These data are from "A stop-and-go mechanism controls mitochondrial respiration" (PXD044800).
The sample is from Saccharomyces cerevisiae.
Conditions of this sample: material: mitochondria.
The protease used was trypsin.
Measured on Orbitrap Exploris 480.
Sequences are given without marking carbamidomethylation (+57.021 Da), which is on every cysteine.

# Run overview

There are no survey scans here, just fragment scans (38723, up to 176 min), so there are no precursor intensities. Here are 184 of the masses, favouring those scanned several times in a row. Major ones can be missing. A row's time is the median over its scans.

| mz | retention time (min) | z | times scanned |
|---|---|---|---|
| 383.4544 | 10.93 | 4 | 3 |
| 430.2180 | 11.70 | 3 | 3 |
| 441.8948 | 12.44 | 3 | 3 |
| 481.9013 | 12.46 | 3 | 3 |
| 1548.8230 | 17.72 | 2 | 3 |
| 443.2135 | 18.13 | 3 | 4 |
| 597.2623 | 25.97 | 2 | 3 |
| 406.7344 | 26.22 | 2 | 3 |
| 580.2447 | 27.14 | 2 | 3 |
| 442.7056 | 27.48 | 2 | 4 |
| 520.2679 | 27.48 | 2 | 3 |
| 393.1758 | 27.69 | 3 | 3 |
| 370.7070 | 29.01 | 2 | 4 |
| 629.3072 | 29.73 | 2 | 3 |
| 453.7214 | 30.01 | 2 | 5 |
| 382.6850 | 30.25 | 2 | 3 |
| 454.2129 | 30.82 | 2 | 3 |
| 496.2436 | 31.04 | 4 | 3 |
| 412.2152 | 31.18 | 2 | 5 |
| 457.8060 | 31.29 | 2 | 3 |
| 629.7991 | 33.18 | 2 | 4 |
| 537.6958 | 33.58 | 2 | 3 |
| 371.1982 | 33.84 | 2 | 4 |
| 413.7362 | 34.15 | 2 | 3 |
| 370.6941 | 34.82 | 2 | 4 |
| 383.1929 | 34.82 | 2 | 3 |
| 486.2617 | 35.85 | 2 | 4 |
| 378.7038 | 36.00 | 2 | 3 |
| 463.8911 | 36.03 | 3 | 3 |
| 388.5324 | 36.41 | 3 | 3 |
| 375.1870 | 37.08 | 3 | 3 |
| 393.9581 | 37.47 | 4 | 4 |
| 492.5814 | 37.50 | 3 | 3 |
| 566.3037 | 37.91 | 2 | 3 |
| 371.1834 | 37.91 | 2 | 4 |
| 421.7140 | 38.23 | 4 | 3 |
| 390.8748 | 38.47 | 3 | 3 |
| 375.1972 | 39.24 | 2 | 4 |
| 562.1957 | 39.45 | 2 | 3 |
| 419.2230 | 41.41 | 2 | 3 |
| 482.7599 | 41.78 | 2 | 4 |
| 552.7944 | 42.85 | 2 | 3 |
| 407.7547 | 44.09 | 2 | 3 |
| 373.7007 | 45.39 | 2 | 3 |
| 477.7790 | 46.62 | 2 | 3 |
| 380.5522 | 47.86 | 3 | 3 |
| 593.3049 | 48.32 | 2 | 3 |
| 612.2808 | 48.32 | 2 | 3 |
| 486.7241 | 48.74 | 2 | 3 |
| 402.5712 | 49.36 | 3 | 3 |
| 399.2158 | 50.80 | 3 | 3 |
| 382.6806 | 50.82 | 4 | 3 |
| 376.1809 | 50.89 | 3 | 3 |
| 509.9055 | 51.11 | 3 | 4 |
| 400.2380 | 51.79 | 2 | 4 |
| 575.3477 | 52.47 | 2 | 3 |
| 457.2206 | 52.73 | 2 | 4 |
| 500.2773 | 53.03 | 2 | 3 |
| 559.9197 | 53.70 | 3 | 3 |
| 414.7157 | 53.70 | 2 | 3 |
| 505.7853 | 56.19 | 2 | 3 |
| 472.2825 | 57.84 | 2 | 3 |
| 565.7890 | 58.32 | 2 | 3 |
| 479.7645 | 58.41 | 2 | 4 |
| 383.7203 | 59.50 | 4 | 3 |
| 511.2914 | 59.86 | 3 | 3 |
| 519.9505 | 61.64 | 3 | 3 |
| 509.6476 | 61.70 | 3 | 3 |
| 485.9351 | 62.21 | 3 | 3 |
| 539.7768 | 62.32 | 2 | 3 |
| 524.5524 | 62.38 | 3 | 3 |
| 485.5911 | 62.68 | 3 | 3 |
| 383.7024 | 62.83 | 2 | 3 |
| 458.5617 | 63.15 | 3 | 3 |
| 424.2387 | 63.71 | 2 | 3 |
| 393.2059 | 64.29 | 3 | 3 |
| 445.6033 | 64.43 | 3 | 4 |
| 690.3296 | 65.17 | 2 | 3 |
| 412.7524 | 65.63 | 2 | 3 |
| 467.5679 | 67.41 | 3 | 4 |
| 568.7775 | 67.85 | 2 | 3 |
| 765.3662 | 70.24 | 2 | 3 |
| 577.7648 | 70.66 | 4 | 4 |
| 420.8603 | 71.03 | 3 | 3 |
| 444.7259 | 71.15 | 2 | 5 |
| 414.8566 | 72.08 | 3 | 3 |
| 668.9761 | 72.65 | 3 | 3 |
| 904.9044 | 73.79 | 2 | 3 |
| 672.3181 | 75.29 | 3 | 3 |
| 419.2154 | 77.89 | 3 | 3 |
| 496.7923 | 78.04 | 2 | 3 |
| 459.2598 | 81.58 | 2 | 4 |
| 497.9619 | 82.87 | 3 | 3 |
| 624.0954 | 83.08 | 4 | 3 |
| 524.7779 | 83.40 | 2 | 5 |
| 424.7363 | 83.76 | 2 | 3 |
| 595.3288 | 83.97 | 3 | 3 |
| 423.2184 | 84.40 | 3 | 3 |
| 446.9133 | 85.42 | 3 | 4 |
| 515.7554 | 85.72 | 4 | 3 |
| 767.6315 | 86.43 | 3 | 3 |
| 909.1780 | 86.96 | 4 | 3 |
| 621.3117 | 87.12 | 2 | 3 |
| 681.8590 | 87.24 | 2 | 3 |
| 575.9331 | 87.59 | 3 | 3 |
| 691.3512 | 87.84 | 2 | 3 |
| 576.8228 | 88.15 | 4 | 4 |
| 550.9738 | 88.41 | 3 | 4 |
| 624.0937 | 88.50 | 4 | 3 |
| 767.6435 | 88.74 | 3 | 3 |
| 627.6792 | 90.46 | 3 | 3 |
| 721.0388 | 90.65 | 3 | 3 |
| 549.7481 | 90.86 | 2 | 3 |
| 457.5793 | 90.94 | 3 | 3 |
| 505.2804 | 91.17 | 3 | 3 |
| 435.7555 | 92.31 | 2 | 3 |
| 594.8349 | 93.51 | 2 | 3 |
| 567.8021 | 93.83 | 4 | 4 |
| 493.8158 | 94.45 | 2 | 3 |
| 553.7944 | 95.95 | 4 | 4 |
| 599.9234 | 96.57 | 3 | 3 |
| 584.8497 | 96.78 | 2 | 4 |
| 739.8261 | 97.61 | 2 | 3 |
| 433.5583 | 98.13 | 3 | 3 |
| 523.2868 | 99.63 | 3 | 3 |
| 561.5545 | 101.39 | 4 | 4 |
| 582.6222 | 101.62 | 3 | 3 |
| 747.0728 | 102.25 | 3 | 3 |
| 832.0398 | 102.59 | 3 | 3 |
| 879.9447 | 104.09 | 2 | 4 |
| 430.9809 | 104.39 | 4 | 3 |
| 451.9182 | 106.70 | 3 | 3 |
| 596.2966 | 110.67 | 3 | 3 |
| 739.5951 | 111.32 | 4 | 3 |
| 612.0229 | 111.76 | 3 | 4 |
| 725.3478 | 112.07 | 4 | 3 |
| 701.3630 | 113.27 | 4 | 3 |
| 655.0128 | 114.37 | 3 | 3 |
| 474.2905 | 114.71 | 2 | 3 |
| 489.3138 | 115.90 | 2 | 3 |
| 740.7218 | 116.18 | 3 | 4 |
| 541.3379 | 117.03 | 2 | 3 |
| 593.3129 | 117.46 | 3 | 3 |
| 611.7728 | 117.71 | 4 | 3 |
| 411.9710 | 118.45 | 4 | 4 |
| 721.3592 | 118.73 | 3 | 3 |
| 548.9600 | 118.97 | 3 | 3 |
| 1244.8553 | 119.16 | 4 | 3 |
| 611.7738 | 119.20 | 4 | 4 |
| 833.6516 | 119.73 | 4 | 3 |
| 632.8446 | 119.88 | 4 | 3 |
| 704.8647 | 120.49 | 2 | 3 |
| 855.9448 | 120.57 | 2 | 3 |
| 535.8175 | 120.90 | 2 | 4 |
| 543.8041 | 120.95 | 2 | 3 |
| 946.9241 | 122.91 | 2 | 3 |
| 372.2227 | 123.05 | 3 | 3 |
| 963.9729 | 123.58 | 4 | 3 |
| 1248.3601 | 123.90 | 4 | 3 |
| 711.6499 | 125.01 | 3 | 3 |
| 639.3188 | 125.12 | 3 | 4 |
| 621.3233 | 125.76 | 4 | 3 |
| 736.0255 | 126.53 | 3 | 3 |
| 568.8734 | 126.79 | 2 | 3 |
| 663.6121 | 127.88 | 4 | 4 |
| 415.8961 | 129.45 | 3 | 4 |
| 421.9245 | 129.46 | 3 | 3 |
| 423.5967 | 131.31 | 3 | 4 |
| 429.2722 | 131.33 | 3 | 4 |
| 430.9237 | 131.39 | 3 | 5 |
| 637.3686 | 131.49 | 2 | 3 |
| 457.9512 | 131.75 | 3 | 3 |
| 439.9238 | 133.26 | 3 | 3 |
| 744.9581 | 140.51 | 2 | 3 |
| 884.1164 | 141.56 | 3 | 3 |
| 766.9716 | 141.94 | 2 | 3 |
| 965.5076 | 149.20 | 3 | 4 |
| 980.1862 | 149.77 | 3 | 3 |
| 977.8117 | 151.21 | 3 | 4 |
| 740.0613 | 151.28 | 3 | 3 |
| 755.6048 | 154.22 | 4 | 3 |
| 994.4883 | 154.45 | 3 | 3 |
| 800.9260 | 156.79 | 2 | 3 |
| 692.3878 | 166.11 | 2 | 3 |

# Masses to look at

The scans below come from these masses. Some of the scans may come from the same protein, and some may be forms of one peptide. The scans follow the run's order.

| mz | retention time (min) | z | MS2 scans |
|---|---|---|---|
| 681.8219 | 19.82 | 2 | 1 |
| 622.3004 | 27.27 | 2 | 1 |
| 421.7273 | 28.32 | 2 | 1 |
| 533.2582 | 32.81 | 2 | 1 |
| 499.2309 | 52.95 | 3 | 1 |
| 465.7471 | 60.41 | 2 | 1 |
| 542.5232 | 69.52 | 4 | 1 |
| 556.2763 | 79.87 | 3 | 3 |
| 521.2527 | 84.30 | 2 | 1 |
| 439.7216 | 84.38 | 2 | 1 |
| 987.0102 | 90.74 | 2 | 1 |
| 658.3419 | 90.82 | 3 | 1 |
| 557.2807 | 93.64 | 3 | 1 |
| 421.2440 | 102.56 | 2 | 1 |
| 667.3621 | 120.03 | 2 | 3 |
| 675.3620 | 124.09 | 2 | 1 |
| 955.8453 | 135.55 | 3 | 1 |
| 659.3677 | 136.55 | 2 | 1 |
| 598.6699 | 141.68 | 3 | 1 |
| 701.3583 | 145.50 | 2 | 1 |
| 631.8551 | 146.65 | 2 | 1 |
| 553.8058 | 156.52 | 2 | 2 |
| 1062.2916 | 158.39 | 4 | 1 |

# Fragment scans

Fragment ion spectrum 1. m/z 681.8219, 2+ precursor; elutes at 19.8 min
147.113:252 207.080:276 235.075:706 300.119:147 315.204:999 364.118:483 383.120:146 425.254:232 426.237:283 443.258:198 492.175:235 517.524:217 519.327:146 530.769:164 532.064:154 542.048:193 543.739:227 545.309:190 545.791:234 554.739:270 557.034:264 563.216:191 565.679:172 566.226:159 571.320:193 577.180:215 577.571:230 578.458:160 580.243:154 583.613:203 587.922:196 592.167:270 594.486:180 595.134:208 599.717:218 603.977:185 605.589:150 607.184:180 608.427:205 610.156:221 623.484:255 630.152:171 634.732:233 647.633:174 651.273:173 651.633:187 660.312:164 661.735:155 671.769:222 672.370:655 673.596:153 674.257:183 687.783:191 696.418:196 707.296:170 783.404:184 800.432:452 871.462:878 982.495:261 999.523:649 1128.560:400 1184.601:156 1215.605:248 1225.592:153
Interpretation: M[Oxidation]SEQAQTQQPAK
Estimated probability: 0.99
Ion assignments: {"y1": 147.113, "y3": 315.204, "y4": 443.258, "y5": 571.320, "y6": 672.370, "y7": 800.432, "y8": 871.462, "y9": 999.523, "y10": 1128.560, "y11": 1215.605, "b2": 235.075, "b3": 364.118, "b4": 492.175, "b5": 563.216, "y4-H2O": 425.254, "y4-NH3": 426.237, "y7-NH3": 783.404, "y9-NH3": 982.495, "b3-CH4SO": 300.119, "b6-NH3": 674.257, "a2": 207.080}

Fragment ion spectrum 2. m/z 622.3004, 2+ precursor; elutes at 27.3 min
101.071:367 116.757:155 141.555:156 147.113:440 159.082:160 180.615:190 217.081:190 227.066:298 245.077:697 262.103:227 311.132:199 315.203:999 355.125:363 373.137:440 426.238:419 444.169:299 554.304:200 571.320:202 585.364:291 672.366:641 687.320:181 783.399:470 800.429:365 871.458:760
Against scan 1, this peptide measures about 119.04 Da lighter. The peaks in common include that scan's y1, y3, y5, y6, y7 and y8. Moved by the same mass: that scan's b3 to 245.077 (b2 here), b4 to 373.137 (b3 here), b5 to 444.169 (b4 here).
Interpretation: [Formyl]-SEQAQTQQPAK
Estimated probability: 0.85
Ion assignments: {"y1": 147.113, "y3": 315.203, "y5": 571.320, "y6": 672.366, "y7": 800.429, "y8": 871.458, "b2": 245.077, "b3": 373.137, "b4": 444.169, "y4-NH3": 426.238, "y5-NH3": 554.304, "y7-NH3": 783.399, "b2-H2O": 227.066, "b3-H2O": 355.125, "a2": 217.081, "imm(Q)": 101.071}

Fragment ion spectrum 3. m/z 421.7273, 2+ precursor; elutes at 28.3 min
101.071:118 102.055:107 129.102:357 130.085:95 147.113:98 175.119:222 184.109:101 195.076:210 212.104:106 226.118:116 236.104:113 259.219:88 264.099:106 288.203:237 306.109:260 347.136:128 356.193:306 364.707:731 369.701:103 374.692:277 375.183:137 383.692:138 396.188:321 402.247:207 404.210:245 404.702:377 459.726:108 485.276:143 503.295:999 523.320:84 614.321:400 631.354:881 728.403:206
Interpretation: NPQTNLR
Estimated probability: 0.99
Ion assignments: {"y1": 175.119, "y2": 288.203, "y3": 402.247, "y4": 503.295, "y5": 631.354, "y6": 728.403, "y6++": 364.707, "b2": 212.104, "y5-NH3": 614.321, "y6-NH3++": 356.193, "b2-NH3": 195.076, "a2": 184.109, "internal PQ": 226.118, "imm(Q)": 101.071}

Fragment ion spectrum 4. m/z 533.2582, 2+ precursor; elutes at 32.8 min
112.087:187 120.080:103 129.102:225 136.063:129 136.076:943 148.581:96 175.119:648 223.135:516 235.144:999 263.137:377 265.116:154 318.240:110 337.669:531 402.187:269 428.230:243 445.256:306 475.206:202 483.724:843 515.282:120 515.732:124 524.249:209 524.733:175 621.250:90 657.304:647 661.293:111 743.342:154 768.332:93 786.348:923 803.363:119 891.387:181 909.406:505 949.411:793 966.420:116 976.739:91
Interpretation: VYENDNRR
Estimated probability: 0.98
Ion assignments: {"y1": 175.119, "y3": 445.256, "y5++": 337.669, "y6": 803.363, "y6++": 402.187, "y7": 966.420, "y7++": 483.724, "b2": 263.137, "b5": 621.250, "b7": 891.387, "y3-NH3": 428.230, "y5-NH3": 657.304, "y6-NH3": 786.348, "y7-NH3": 949.411, "y7-NH3++": 475.206, "a2": 235.144, "precursor-H2O++": 524.249, "precursor-NH3++": 524.733, "imm(R-NH3)": 112.087, "imm(Y)": 136.076}

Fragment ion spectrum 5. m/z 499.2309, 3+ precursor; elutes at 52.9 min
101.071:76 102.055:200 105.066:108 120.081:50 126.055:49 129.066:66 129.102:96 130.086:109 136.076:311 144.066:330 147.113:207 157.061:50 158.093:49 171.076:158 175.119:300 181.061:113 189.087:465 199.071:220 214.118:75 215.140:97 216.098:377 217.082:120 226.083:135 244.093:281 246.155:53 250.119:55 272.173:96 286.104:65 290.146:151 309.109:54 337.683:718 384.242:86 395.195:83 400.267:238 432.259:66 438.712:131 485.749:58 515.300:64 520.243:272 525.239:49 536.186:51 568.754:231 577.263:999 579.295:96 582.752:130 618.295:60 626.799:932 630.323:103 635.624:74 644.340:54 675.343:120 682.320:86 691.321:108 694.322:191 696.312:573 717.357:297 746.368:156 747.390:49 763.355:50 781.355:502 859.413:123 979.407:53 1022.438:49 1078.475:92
Interpretation: NEVNYSDVREDR
Estimated probability: 0.99
Ion assignments: {"y1": 175.119, "y2": 290.146, "y5++": 337.683, "y6++": 395.195, "y7++": 438.712, "y8++": 520.243, "y9++": 577.263, "y10++": 626.799, "y11++": 691.321, "b2": 244.093, "y1-NH3": 158.093, "y9-NH3++": 568.754, "y11-H2O++": 682.320, "b2-H2O": 226.083, "a2": 216.098, "internal VN": 214.118, "imm(E)": 102.055, "imm(Y)": 136.076}

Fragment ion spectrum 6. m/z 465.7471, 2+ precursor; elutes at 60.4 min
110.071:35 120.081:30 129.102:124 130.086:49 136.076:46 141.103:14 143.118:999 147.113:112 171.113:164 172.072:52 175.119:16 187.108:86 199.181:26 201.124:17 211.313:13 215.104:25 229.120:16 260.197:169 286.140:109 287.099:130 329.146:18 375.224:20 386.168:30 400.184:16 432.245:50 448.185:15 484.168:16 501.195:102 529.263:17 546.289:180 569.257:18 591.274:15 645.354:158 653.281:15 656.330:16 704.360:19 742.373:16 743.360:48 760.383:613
Interpretation: GIDVNGDIK
Estimated probability: 0.99
Ion assignments: {"y1": 147.113, "y2": 260.197, "y3": 375.224, "y4": 432.245, "y5": 546.289, "y6": 645.354, "y7": 760.383, "b2": 171.113, "b3": 286.140, "y1-H2O": 129.102, "y1-NH3": 130.086, "y5-NH3": 529.263, "y7-H2O": 742.373, "y7-NH3": 743.360, "a2": 143.118, "internal NG": 172.072, "internal DV-CO": 187.108, "internal ID-CO": 201.124, "internal DV": 215.104, "internal ID": 229.120, "internal NGD": 287.099, "internal DVN": 329.146, "internal DVNG": 386.168, "internal NGDI": 400.184}

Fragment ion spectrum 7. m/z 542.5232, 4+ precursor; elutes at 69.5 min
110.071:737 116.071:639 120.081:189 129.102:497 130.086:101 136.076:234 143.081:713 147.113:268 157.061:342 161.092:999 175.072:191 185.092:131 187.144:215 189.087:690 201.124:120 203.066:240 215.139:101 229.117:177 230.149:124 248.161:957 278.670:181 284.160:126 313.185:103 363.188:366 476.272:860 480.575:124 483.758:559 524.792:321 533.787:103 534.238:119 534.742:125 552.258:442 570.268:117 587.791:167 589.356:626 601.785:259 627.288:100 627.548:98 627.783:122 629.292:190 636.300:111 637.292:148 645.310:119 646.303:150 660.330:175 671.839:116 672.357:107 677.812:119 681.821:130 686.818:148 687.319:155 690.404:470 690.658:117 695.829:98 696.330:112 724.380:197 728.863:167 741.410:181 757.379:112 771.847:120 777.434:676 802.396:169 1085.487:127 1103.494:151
Interpretation: STPSKDSNKN[Deamidated]GSSVSTILDTK
Estimated probability: 0.75
Close rivals: STPSKDSN[Deamidated]KNGSSVSTILDTK, 0.15
Ion assignments for the first candidate: {"y1": 147.113, "y2": 248.161, "y3": 363.188, "y4": 476.272, "y5": 589.356, "y6": 690.404, "y7": 777.434, "y19+++": 660.330, "b2": 189.087, "b14++": 695.829, "y1-H2O": 129.102, "y1-NH3": 130.086, "y2-H2O": 230.149, "y2-NH3++": 116.071, "b13-H2O++": 637.292, "b14-H2O++": 686.818, "b14-NH3++": 687.319, "a2": 161.092, "internal SS-H2O": 157.061, "internal SS": 175.072, "internal PS": 185.092, "internal TI-CO": 187.144, "internal LD-CO": 201.124, "internal DS": 203.066, "internal TI": 215.139, "internal LD": 229.117, "internal PSK": 313.185, "internal PSKDSN": 629.292, "b14++ isotope": 696.330}

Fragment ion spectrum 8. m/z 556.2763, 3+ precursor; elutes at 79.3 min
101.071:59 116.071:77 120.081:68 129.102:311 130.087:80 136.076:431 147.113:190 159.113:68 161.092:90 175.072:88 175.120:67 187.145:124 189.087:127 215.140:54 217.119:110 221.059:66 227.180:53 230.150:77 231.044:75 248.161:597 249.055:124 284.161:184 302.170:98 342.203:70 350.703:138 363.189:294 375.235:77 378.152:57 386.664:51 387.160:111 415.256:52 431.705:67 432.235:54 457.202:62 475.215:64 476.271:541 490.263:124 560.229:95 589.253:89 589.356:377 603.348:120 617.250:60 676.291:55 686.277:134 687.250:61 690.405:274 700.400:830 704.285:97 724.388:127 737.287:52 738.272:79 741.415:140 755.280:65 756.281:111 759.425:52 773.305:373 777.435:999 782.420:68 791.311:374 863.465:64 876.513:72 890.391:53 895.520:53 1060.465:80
Interpretation: DSNKN[Deamidated]GSSVSTILDTK
Estimated probability: 0.85
Close rivals: DSN[Deamidated]KNGSSVSTILDTK, 0.15
Ion assignments for the first candidate: {"y1": 147.113, "y2": 248.161, "y3": 363.189, "y4": 476.271, "y5": 589.356, "y6": 690.405, "y7": 777.435, "y8": 876.513, "b5": 560.229, "b6": 617.250, "b7": 704.285, "b8": 791.311, "b9": 890.391, "y1-H2O": 129.102, "y1-NH3": 130.087, "y2-H2O": 230.150, "y2-NH3++": 116.071, "y7-H2O": 759.425, "b7-H2O": 686.277, "b7-NH3": 687.250, "b8-H2O": 773.305, "b8-H2O++": 387.160, "b11-H2O": 1060.465, "a2": 175.072, "a7": 676.291, "internal ST-CO": 161.092, "internal TI-CO": 187.145, "internal ST": 189.087, "internal TI": 215.140, "internal STI-H2O": 284.161, "internal STI": 302.170, "internal ILD": 342.203, "internal STIL": 415.256}

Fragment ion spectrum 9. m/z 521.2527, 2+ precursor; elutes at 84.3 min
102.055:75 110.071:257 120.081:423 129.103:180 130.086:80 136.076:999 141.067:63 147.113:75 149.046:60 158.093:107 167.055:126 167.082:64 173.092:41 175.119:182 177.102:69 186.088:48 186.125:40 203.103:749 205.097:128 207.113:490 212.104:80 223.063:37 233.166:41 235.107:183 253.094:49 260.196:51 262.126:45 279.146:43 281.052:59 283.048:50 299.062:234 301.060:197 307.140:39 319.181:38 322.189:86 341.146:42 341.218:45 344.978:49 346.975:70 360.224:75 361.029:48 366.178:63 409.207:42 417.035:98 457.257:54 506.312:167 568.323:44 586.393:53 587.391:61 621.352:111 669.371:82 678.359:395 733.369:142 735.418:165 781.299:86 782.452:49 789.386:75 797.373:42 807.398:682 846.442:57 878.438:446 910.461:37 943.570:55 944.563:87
Interpretation: YAEGDAIFR
Estimated probability: 0.99
Ion assignments: {"y1": 175.119, "y2": 322.189, "y4": 506.312, "y6": 678.359, "y7": 807.398, "y8": 878.438, "b2": 235.107, "y1-NH3": 158.093, "y7-H2O": 789.386, "a2": 207.113, "imm(E)": 102.055, "imm(F)": 120.081, "imm(Y)": 136.076}

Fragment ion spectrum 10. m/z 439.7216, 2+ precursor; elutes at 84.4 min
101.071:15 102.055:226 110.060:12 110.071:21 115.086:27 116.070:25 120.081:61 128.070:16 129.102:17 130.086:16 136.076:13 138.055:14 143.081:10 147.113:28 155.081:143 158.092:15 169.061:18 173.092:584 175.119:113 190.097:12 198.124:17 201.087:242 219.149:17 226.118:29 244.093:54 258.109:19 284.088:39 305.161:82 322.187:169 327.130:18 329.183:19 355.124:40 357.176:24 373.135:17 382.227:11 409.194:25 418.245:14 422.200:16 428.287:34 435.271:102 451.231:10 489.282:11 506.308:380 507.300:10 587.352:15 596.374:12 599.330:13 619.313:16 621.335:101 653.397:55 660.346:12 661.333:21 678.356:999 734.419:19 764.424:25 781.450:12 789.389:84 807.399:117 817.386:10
Against scan 9, this peptide measures about 163.06 Da lighter. Recurring here: scan 9's y1, y2, y4, y6 and y7.
Interpretation: AEGDAIFR
Estimated probability: 0.99
Ion assignments: {"y1": 175.119, "y2": 322.187, "y3": 435.271, "y4": 506.308, "y5": 621.335, "y6": 678.356, "y7": 807.399, "b2": 201.087, "b3": 258.109, "b4": 373.135, "y1-NH3": 158.092, "y2-NH3": 305.161, "y3-NH3": 418.245, "y4-NH3": 489.282, "y6-H2O": 660.346, "y6-NH3": 661.333, "y7-H2O": 789.389, "b4-H2O": 355.124, "a2": 173.092, "internal GDA": 244.093, "internal GDAI": 357.176, "imm(E)": 102.055, "imm(F)": 120.081}

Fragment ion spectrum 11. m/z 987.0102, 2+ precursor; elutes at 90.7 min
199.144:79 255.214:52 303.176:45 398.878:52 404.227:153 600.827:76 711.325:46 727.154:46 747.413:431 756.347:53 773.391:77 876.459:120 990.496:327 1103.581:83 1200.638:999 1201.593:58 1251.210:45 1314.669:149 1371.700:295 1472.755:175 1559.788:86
Interpretation: VVTNSTGNPINEPFVTQR
Estimated probability: 0.99
Ion assignments: {"y2": 303.176, "y3": 404.227, "y6": 747.413, "y7": 876.459, "y8": 990.496, "y9": 1103.581, "y10": 1200.638, "y10++": 600.827, "y11": 1314.669, "y12": 1371.700, "y13": 1472.755, "y14": 1559.788, "b2": 199.144, "b8": 773.391, "b8-NH3": 756.347}

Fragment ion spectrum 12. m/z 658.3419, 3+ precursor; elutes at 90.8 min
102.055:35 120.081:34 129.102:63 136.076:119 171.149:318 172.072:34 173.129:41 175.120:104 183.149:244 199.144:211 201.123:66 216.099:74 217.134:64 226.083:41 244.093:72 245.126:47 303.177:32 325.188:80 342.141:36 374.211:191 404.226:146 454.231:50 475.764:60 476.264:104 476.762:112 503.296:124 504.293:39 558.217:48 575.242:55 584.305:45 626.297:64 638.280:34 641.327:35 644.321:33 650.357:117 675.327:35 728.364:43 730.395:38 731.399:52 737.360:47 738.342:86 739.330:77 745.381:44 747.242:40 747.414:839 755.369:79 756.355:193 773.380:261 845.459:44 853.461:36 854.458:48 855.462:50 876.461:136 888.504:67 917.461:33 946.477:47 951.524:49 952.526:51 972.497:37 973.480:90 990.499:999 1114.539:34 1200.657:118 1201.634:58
Same neutral mass as scan 11, at another charge and at about the same time. The peaks in common include scan 11's b2, b8, y2, y3, y6, y7 and y8.
Interpretation: VVTNSTGNPINEPFVTQR
Estimated probability: 0.99
Ion assignments: {"y1": 175.120, "y2": 303.177, "y3": 404.226, "y4": 503.296, "y5": 650.357, "y6": 747.414, "y6++": 374.211, "y7": 876.461, "y8": 990.499, "b2": 199.144, "b8": 773.380, "y6-NH3": 730.395, "y8-H2O": 972.497, "y8-NH3": 973.480, "y13-NH3++": 728.364, "b6-H2O": 584.305, "b7-H2O": 641.327, "b8-H2O": 755.369, "b8-NH3": 756.355, "a2": 171.149, "a8": 745.381, "internal GN": 172.072, "internal VT-CO": 173.129, "internal VT": 201.123, "internal TN": 216.099, "internal PF-CO": 217.134, "internal NE-H2O": 226.083, "internal NE": 244.093, "internal PF": 245.126, "internal NPI": 325.188, "internal PINE": 454.231, "imm(E)": 102.055, "imm(F)": 120.081}

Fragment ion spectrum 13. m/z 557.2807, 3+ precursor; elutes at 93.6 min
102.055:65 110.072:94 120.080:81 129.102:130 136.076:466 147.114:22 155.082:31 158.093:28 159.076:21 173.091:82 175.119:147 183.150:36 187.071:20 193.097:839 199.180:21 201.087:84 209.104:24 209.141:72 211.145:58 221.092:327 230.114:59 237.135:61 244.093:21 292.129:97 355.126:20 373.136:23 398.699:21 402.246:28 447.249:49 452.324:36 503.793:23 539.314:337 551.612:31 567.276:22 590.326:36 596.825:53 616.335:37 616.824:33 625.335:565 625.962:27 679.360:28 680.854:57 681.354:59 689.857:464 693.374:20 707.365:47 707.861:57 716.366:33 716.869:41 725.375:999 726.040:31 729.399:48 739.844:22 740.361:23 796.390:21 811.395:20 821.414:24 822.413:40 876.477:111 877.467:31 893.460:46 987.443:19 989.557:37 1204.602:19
Interpretation: GYAEGDAIFRSSAGLR
Estimated probability: 0.99
Ion assignments: {"y1": 175.119, "y6": 590.326, "y8++": 447.249, "y9++": 503.793, "y10++": 539.314, "y11++": 596.825, "y12++": 625.335, "y13++": 689.857, "y14++": 725.375, "b2": 221.092, "b3": 292.129, "y1-NH3": 158.093, "y7-NH3": 729.399, "y8-NH3": 876.477, "y9-NH3": 989.557, "y12-H2O++": 616.335, "y12-NH3++": 616.824, "y13-H2O++": 680.854, "y14-H2O++": 716.366, "y14-NH3++": 716.869, "b15-NH3++": 739.844, "a2": 193.097, "internal SA": 159.076, "internal AE-CO": 173.091, "internal EG": 187.071, "internal AE": 201.087, "internal GDA": 244.093, "internal AEGD": 373.136, "imm(E)": 102.055, "imm(F)": 120.080, "imm(Y)": 136.076, "y13-H2O++ isotope": 681.354}

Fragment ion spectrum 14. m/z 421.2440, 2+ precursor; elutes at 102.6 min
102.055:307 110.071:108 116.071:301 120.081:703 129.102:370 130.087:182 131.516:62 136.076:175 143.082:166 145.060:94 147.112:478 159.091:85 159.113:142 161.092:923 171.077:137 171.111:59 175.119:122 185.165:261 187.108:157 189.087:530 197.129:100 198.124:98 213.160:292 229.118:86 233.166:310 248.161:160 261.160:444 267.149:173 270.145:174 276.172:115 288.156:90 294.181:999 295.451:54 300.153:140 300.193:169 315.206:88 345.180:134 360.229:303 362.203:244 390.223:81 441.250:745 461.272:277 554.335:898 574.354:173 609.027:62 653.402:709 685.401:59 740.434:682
Interpretation: TSVLFFK
Estimated probability: 0.99
Ion assignments: {"y1": 147.112, "y2": 294.181, "y3": 441.250, "y4": 554.335, "y5": 653.402, "y6": 740.434, "b2": 189.087, "b3": 288.156, "y1-H2O": 129.102, "y1-NH3": 130.087, "y2-H2O": 276.172, "b2-H2O": 171.077, "b3-H2O": 270.145, "a2": 161.092, "internal SV-CO": 159.113, "internal VL-CO": 185.165, "internal SV": 187.108, "internal VL": 213.160, "internal LF-CO": 233.166, "internal LF": 261.160, "internal SVL": 300.193, "internal VLF": 360.229, "imm(F)": 120.081}

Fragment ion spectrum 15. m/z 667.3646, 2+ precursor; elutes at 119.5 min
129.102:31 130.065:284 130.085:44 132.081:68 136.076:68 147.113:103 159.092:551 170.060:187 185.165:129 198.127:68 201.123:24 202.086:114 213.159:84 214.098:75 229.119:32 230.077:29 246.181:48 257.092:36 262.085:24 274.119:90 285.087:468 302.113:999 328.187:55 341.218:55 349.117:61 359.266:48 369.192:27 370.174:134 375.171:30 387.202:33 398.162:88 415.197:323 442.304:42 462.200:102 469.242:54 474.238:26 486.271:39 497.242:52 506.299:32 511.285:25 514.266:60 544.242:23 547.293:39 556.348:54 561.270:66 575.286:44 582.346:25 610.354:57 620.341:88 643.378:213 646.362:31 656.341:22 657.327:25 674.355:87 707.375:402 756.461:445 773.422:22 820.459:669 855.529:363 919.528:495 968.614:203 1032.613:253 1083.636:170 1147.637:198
Interpretation: WDIVLSNM[Oxidation]LVK
Estimated probability: 0.99
Ion assignments: {"y1": 147.113, "y2": 246.181, "y3": 359.266, "y4": 506.299, "y5": 620.341, "y6": 707.375, "y7": 820.459, "y8": 919.528, "y9": 1032.613, "y10": 1147.637, "b2": 302.113, "b3": 415.197, "b4": 514.266, "y1-H2O": 129.102, "y1-NH3": 130.085, "y4-CH4SO": 442.304, "y5-CH4SO": 556.348, "y6-CH4SO": 643.378, "y7-CH4SO": 756.461, "y8-CH4SO": 855.529, "y9-CH4SO": 968.614, "y10-CH4SO": 1083.636, "a2": 274.119, "a3": 387.202, "a4": 486.271, "internal IV-CO": 185.165, "internal LS": 201.123, "internal IV": 213.159, "internal DI": 229.119, "internal NM[Oxidation]": 262.085, "internal DIV": 328.187, "internal SNM[Oxidation]": 349.117, "internal NM[Oxidation]L": 375.171, "internal LSNM[Oxidation]": 462.200, "internal NM[Oxidation]LV": 474.238, "imm(W)": 159.092}

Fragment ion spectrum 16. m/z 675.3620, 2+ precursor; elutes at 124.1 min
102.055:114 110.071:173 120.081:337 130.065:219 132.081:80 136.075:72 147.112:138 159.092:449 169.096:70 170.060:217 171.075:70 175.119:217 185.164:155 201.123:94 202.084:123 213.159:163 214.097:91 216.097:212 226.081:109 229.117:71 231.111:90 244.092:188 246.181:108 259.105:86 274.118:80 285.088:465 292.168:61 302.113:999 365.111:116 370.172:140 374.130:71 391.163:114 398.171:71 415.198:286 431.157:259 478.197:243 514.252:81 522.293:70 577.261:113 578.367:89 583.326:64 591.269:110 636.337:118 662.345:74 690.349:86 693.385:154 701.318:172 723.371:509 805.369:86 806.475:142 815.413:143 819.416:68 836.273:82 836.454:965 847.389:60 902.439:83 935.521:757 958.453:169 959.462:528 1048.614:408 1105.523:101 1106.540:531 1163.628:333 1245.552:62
Relative to scan 15, the neutral mass is about 15.99 Da heavier. Shared peaks include that scan's b2, b3, y1 and y2. Shifted by that mass: that scan's y4 to 522.293, y5 to 636.337, y6 to 723.371, y7 to 836.454, y8 to 935.521.
Interpretation: WDIVLSNM[Dioxidation]LVK
Estimated probability: 0.90
Ion assignments: {"y1": 147.112, "y2": 246.181, "y4": 522.293, "y5": 636.337, "y6": 723.371, "y7": 836.454, "y8": 935.521, "y9": 1048.614, "y10": 1163.628, "b2": 302.113, "b3": 415.198, "y7-NH3": 819.416, "a2": 274.118, "internal IV-CO": 185.164, "internal LS": 201.123, "internal IV": 213.159, "internal DI": 229.117, "internal SNM[Dioxidation]": 365.111, "internal NM[Dioxidation]L": 391.163, "internal LSNM[Dioxidation]": 478.197, "imm(W)": 159.092}

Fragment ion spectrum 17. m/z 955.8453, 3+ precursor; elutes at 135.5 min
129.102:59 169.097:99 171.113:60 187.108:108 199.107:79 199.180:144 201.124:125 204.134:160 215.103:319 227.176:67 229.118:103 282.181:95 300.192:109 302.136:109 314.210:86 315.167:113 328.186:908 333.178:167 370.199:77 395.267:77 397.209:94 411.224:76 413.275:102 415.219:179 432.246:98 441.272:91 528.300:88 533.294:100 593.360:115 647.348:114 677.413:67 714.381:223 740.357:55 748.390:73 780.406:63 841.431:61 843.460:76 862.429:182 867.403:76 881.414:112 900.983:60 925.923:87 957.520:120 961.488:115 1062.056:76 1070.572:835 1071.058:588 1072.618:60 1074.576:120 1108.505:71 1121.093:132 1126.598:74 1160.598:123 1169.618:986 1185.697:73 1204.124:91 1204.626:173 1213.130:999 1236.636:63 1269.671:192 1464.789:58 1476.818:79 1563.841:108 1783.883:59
Interpretation: VDLISPTPELDLNRLDLVNTNTVEGK
Estimated probability: 0.99
Ion assignments: {"y2": 204.134, "y3": 333.178, "y4": 432.246, "y5": 533.294, "y7": 748.390, "y8": 862.429, "y9": 961.488, "y10": 1074.576, "y15++": 843.460, "y16++": 900.983, "y17++": 957.520, "y19++": 1070.572, "y20++": 1121.093, "y21++": 1169.618, "y22++": 1213.130, "y23++": 1269.671, "b2": 215.103, "b3": 328.186, "b4": 441.272, "b5": 528.300, "b14": 1563.841, "y1-H2O": 129.102, "y3-H2O": 315.167, "y4-NH3": 415.219, "y19-NH3++": 1062.056, "y21-H2O++": 1160.598, "y22-H2O++": 1204.124, "y22-NH3++": 1204.626, "a2": 187.108, "a3": 300.192, "a4": 413.275, "internal PT-CO": 171.113, "internal PT": 199.107, "internal LI-CO": 199.180, "internal IS": 201.124, "internal LI": 227.176, "internal DL": 229.118, "internal LIS": 314.210}

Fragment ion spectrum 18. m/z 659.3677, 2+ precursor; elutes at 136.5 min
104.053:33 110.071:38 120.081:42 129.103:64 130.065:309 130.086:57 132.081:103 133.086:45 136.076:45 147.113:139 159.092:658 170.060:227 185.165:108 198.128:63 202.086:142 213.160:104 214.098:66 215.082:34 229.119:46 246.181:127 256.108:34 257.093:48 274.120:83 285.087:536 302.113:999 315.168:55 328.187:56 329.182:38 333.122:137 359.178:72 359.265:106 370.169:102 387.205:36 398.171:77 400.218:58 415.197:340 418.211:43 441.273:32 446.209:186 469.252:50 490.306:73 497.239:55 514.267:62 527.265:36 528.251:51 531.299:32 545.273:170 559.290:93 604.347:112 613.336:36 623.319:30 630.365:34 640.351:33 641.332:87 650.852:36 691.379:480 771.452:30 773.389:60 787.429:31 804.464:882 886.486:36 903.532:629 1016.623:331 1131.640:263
Against scan 15, the neutral mass is about 15.99 Da lighter. Recurring here: that scan's b2, b3, b4, y1, y2 and y3. Shifted by that mass: scan 15's y4 to 490.306, y5 to 604.347, y6 to 691.379, y7 to 804.464, y8 to 903.532.
Interpretation: WDIVLSNMLVK
Estimated probability: 0.99
Ion assignments: {"y1": 147.113, "y2": 246.181, "y3": 359.265, "y4": 490.306, "y5": 604.347, "y6": 691.379, "y7": 804.464, "y8": 903.532, "y9": 1016.623, "y10": 1131.640, "b2": 302.113, "b3": 415.197, "b4": 514.267, "y1-H2O": 129.103, "y1-NH3": 130.086, "a2": 274.120, "a3": 387.205, "precursor-NH3++": 650.852, "internal IV-CO": 185.165, "internal IV": 213.160, "internal DI": 229.119, "internal LSN": 315.168, "internal DIV": 328.187, "internal SNM": 333.122, "internal DIVL": 441.273, "internal LSNM": 446.209, "imm(M)": 104.053, "imm(W)": 159.092}

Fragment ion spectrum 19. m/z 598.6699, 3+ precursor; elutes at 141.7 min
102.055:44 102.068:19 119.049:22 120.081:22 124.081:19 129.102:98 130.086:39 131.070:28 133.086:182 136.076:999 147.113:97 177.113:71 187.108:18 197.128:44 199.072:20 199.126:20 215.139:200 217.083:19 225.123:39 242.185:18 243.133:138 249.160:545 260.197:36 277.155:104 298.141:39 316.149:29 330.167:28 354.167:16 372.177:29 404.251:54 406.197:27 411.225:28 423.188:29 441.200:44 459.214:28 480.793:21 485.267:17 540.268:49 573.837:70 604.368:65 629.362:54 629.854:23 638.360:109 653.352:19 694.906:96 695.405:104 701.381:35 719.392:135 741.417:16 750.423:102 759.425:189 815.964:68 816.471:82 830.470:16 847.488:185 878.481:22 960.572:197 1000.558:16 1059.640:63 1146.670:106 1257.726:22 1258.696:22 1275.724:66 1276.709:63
Interpretation: YLEIESVIKDSIGSLK
Estimated probability: 0.99
Ion assignments: {"y1": 147.113, "y2": 260.197, "y4": 404.251, "y6": 604.368, "y7": 719.392, "y8": 847.488, "y9": 960.572, "y9++": 480.793, "y10": 1059.640, "y11": 1146.670, "y11++": 573.837, "y12": 1275.724, "y12++": 638.360, "y13++": 694.906, "y14++": 759.425, "y15++": 815.964, "b2": 277.155, "b3": 406.197, "y1-H2O": 129.102, "y1-NH3": 130.086, "y2-H2O": 242.185, "y7-H2O": 701.381, "y8-NH3": 830.470, "y12-NH3": 1258.696, "y12-H2O++": 629.362, "y12-NH3++": 629.854, "y14-H2O++": 750.423, "a2": 249.160, "internal SV": 187.108, "internal ES-H2O": 199.072, "internal LE-CO": 215.139, "internal ES": 217.083, "internal LE-H2O": 225.123, "internal LE": 243.133, "internal ESV-H2O": 298.141, "internal ESV": 316.149, "internal IES": 330.167, "internal EIE-H2O": 354.167, "internal EIE": 372.177, "imm(E)": 102.055, "imm(Y)": 136.076, "y13++ isotope": 695.405, "y15++ isotope": 816.471}

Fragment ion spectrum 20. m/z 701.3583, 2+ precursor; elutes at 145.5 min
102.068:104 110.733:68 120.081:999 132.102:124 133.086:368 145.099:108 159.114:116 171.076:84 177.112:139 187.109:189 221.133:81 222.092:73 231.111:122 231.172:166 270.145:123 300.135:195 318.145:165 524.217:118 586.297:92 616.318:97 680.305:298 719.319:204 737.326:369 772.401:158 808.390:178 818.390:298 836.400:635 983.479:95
Interpretation: TAM[Oxidation]GFGVGVFTSVL
Estimated probability: 0.99
Ion assignments: {"y1": 132.102, "y2": 231.172, "b5": 524.217, "b7": 680.305, "b8": 737.326, "b9": 836.400, "b10": 983.479, "b8-H2O": 719.319, "b9-CH4SO": 772.401, "b9-H2O": 818.390, "a2": 145.099, "internal SV-CO": 159.114, "internal SV": 187.109, "imm(F)": 120.081}

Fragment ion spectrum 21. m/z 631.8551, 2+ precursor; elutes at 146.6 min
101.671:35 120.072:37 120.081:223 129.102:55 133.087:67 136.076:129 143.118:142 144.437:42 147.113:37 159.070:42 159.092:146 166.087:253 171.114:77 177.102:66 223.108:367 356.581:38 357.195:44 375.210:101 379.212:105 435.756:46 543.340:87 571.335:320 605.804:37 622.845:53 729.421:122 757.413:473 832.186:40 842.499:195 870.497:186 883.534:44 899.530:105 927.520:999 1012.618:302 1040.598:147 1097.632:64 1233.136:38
Interpretation: RAFPVWLGIGF
Estimated probability: 0.99
Ion assignments: {"y1": 166.087, "y2": 223.108, "b3": 375.210, "b5": 571.335, "b6": 757.413, "b6++": 379.212, "b7": 870.497, "b7++": 435.756, "b8": 927.520, "b9": 1040.598, "b10": 1097.632, "a5": 543.340, "a6": 729.421, "a7": 842.499, "a8": 899.530, "precursor-H2O++": 622.845, "internal LG-CO": 143.118, "internal LG": 171.114, "internal WLG": 357.195, "imm(F)": 120.081, "imm(W)": 159.092}

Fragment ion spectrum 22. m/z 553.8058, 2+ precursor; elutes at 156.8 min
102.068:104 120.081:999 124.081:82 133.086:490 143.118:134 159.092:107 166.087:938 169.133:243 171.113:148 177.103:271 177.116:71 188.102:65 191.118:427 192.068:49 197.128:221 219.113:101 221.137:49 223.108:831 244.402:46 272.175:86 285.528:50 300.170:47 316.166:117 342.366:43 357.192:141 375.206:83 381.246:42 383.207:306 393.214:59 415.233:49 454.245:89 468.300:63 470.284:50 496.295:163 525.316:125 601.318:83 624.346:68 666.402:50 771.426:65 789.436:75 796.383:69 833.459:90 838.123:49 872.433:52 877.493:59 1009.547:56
Relative to scan 21, this peptide measures about 156.10 Da lighter. Shared peaks include scan 21's y1 and y2. Shifted by that mass: that scan's b3 to 219.113 (b2 here), b5 to 415.233 (b4 here), b6 to 601.318 (b5 here), b8 to 771.426 (b7 here).
Interpretation: AFPVWLGIGF
Estimated probability: 0.99
Ion assignments: {"y1": 166.087, "y2": 223.108, "y4": 393.214, "b2": 219.113, "b3": 316.166, "b4": 415.233, "b5": 601.318, "b7": 771.426, "y4-H2O": 375.206, "a2": 191.118, "internal LG-CO": 143.118, "internal PV-CO": 169.133, "internal LG": 171.113, "internal PV": 197.128, "internal WL-CO": 272.175, "internal WL": 300.170, "internal WLG": 357.192, "internal PVW": 383.207, "internal PVWL": 496.295, "internal PVWLGI": 666.402, "imm(F)": 120.081, "imm(W)": 159.092}

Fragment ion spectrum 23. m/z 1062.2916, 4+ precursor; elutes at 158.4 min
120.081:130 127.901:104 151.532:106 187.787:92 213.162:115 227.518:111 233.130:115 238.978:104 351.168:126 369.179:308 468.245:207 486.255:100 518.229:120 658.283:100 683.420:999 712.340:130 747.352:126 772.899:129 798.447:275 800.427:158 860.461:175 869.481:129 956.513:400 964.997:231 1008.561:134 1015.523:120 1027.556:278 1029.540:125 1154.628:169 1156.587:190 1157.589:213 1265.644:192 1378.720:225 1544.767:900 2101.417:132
Interpretation: IVLNENPLNFFAQVEQAAFAPSTTVPYQEASADPVLQAR
Estimated probability: 0.90
Ion assignments: {"y6": 683.420, "y7": 798.447, "y8": 869.481, "y9": 956.513, "y10": 1027.556, "y11": 1156.587, "y14": 1544.767, "y14++": 772.899, "y19++": 1015.523, "b2": 213.162, "b10": 1154.628, "internal PSTTV": 486.255, "imm(F)": 120.081, "y11 isotope": 1157.589}

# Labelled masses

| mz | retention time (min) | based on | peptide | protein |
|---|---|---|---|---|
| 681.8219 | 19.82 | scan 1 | M[Oxidation]SEQAQTQQPAK | MIC10 |
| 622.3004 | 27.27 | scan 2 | [Formyl]-SEQAQTQQPAK | MIC10 |
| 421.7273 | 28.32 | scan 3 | NPQTNLR | CTA1 |
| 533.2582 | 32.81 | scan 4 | VYENDNRR | YML6 |
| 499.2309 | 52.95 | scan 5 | NEVNYSDVREDR | CTA1 |
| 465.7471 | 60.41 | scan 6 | GIDVNGDIK | LPD1 |
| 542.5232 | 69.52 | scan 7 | STPSKDSNKN[Deamidated]GSSVSTILDTK (site uncertain) | MIC10 |
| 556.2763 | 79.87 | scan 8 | DSNKN[Deamidated]GSSVSTILDTK (site uncertain) | MIC10 |
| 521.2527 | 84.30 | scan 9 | YAEGDAIFR | MIC10 |
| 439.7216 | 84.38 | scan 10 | AEGDAIFR | MIC10 |
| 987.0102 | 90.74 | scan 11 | VVTNSTGNPINEPFVTQR | CTA1 |
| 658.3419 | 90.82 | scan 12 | VVTNSTGNPINEPFVTQR | CTA1 |
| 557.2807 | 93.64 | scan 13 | GYAEGDAIFRSSAGLR | MIC10 |
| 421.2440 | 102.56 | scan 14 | TSVLFFK | MIC10 |
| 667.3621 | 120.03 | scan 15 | WDIVLSNM[Oxidation]LVK | MIC10 |
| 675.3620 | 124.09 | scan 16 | WDIVLSNM[Dioxidation]LVK | MIC10 |
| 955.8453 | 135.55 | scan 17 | VDLISPTPELDLNRLDLVNTNTVEGK | YML6 |
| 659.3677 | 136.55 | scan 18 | WDIVLSNMLVK | MIC10 |
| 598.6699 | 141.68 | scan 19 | YLEIESVIKDSIGSLK | MMT2 |
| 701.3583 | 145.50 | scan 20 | TAM[Oxidation]GFGVGVFTSVL | MIC10 |
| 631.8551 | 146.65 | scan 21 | RAFPVWLGIGF | MIC10 |
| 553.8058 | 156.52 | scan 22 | AFPVWLGIGF | MIC10 |
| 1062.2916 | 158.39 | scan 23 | IVLNENPLNFFAQVEQAAFAPSTTVPYQEASADPVLQAR | CTA1 |

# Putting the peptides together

- Scans 1, 2, 7, 8, 9, 10, 13, 14, 15, 16, 18, 20, 21 and 22: 12 peptides of MICOS complex subunit MIC10 (MIC10, Q96VH5). These scans cover residues 1-61, 63-73 and 78-93 of its 97 residues.
- Scans 3, 5, 11, 12 and 23: 4 peptides of Peroxisomal catalase A (CTA1, P15202). These scans cover residues 9-38, 166-172 and 313-351 of its 515 residues.
- Scans 4 and 17: 2 peptides of Large ribosomal subunit protein uL4m (YML6, P51998). These scans cover residues 79-86 and 173-198 of its 286 residues.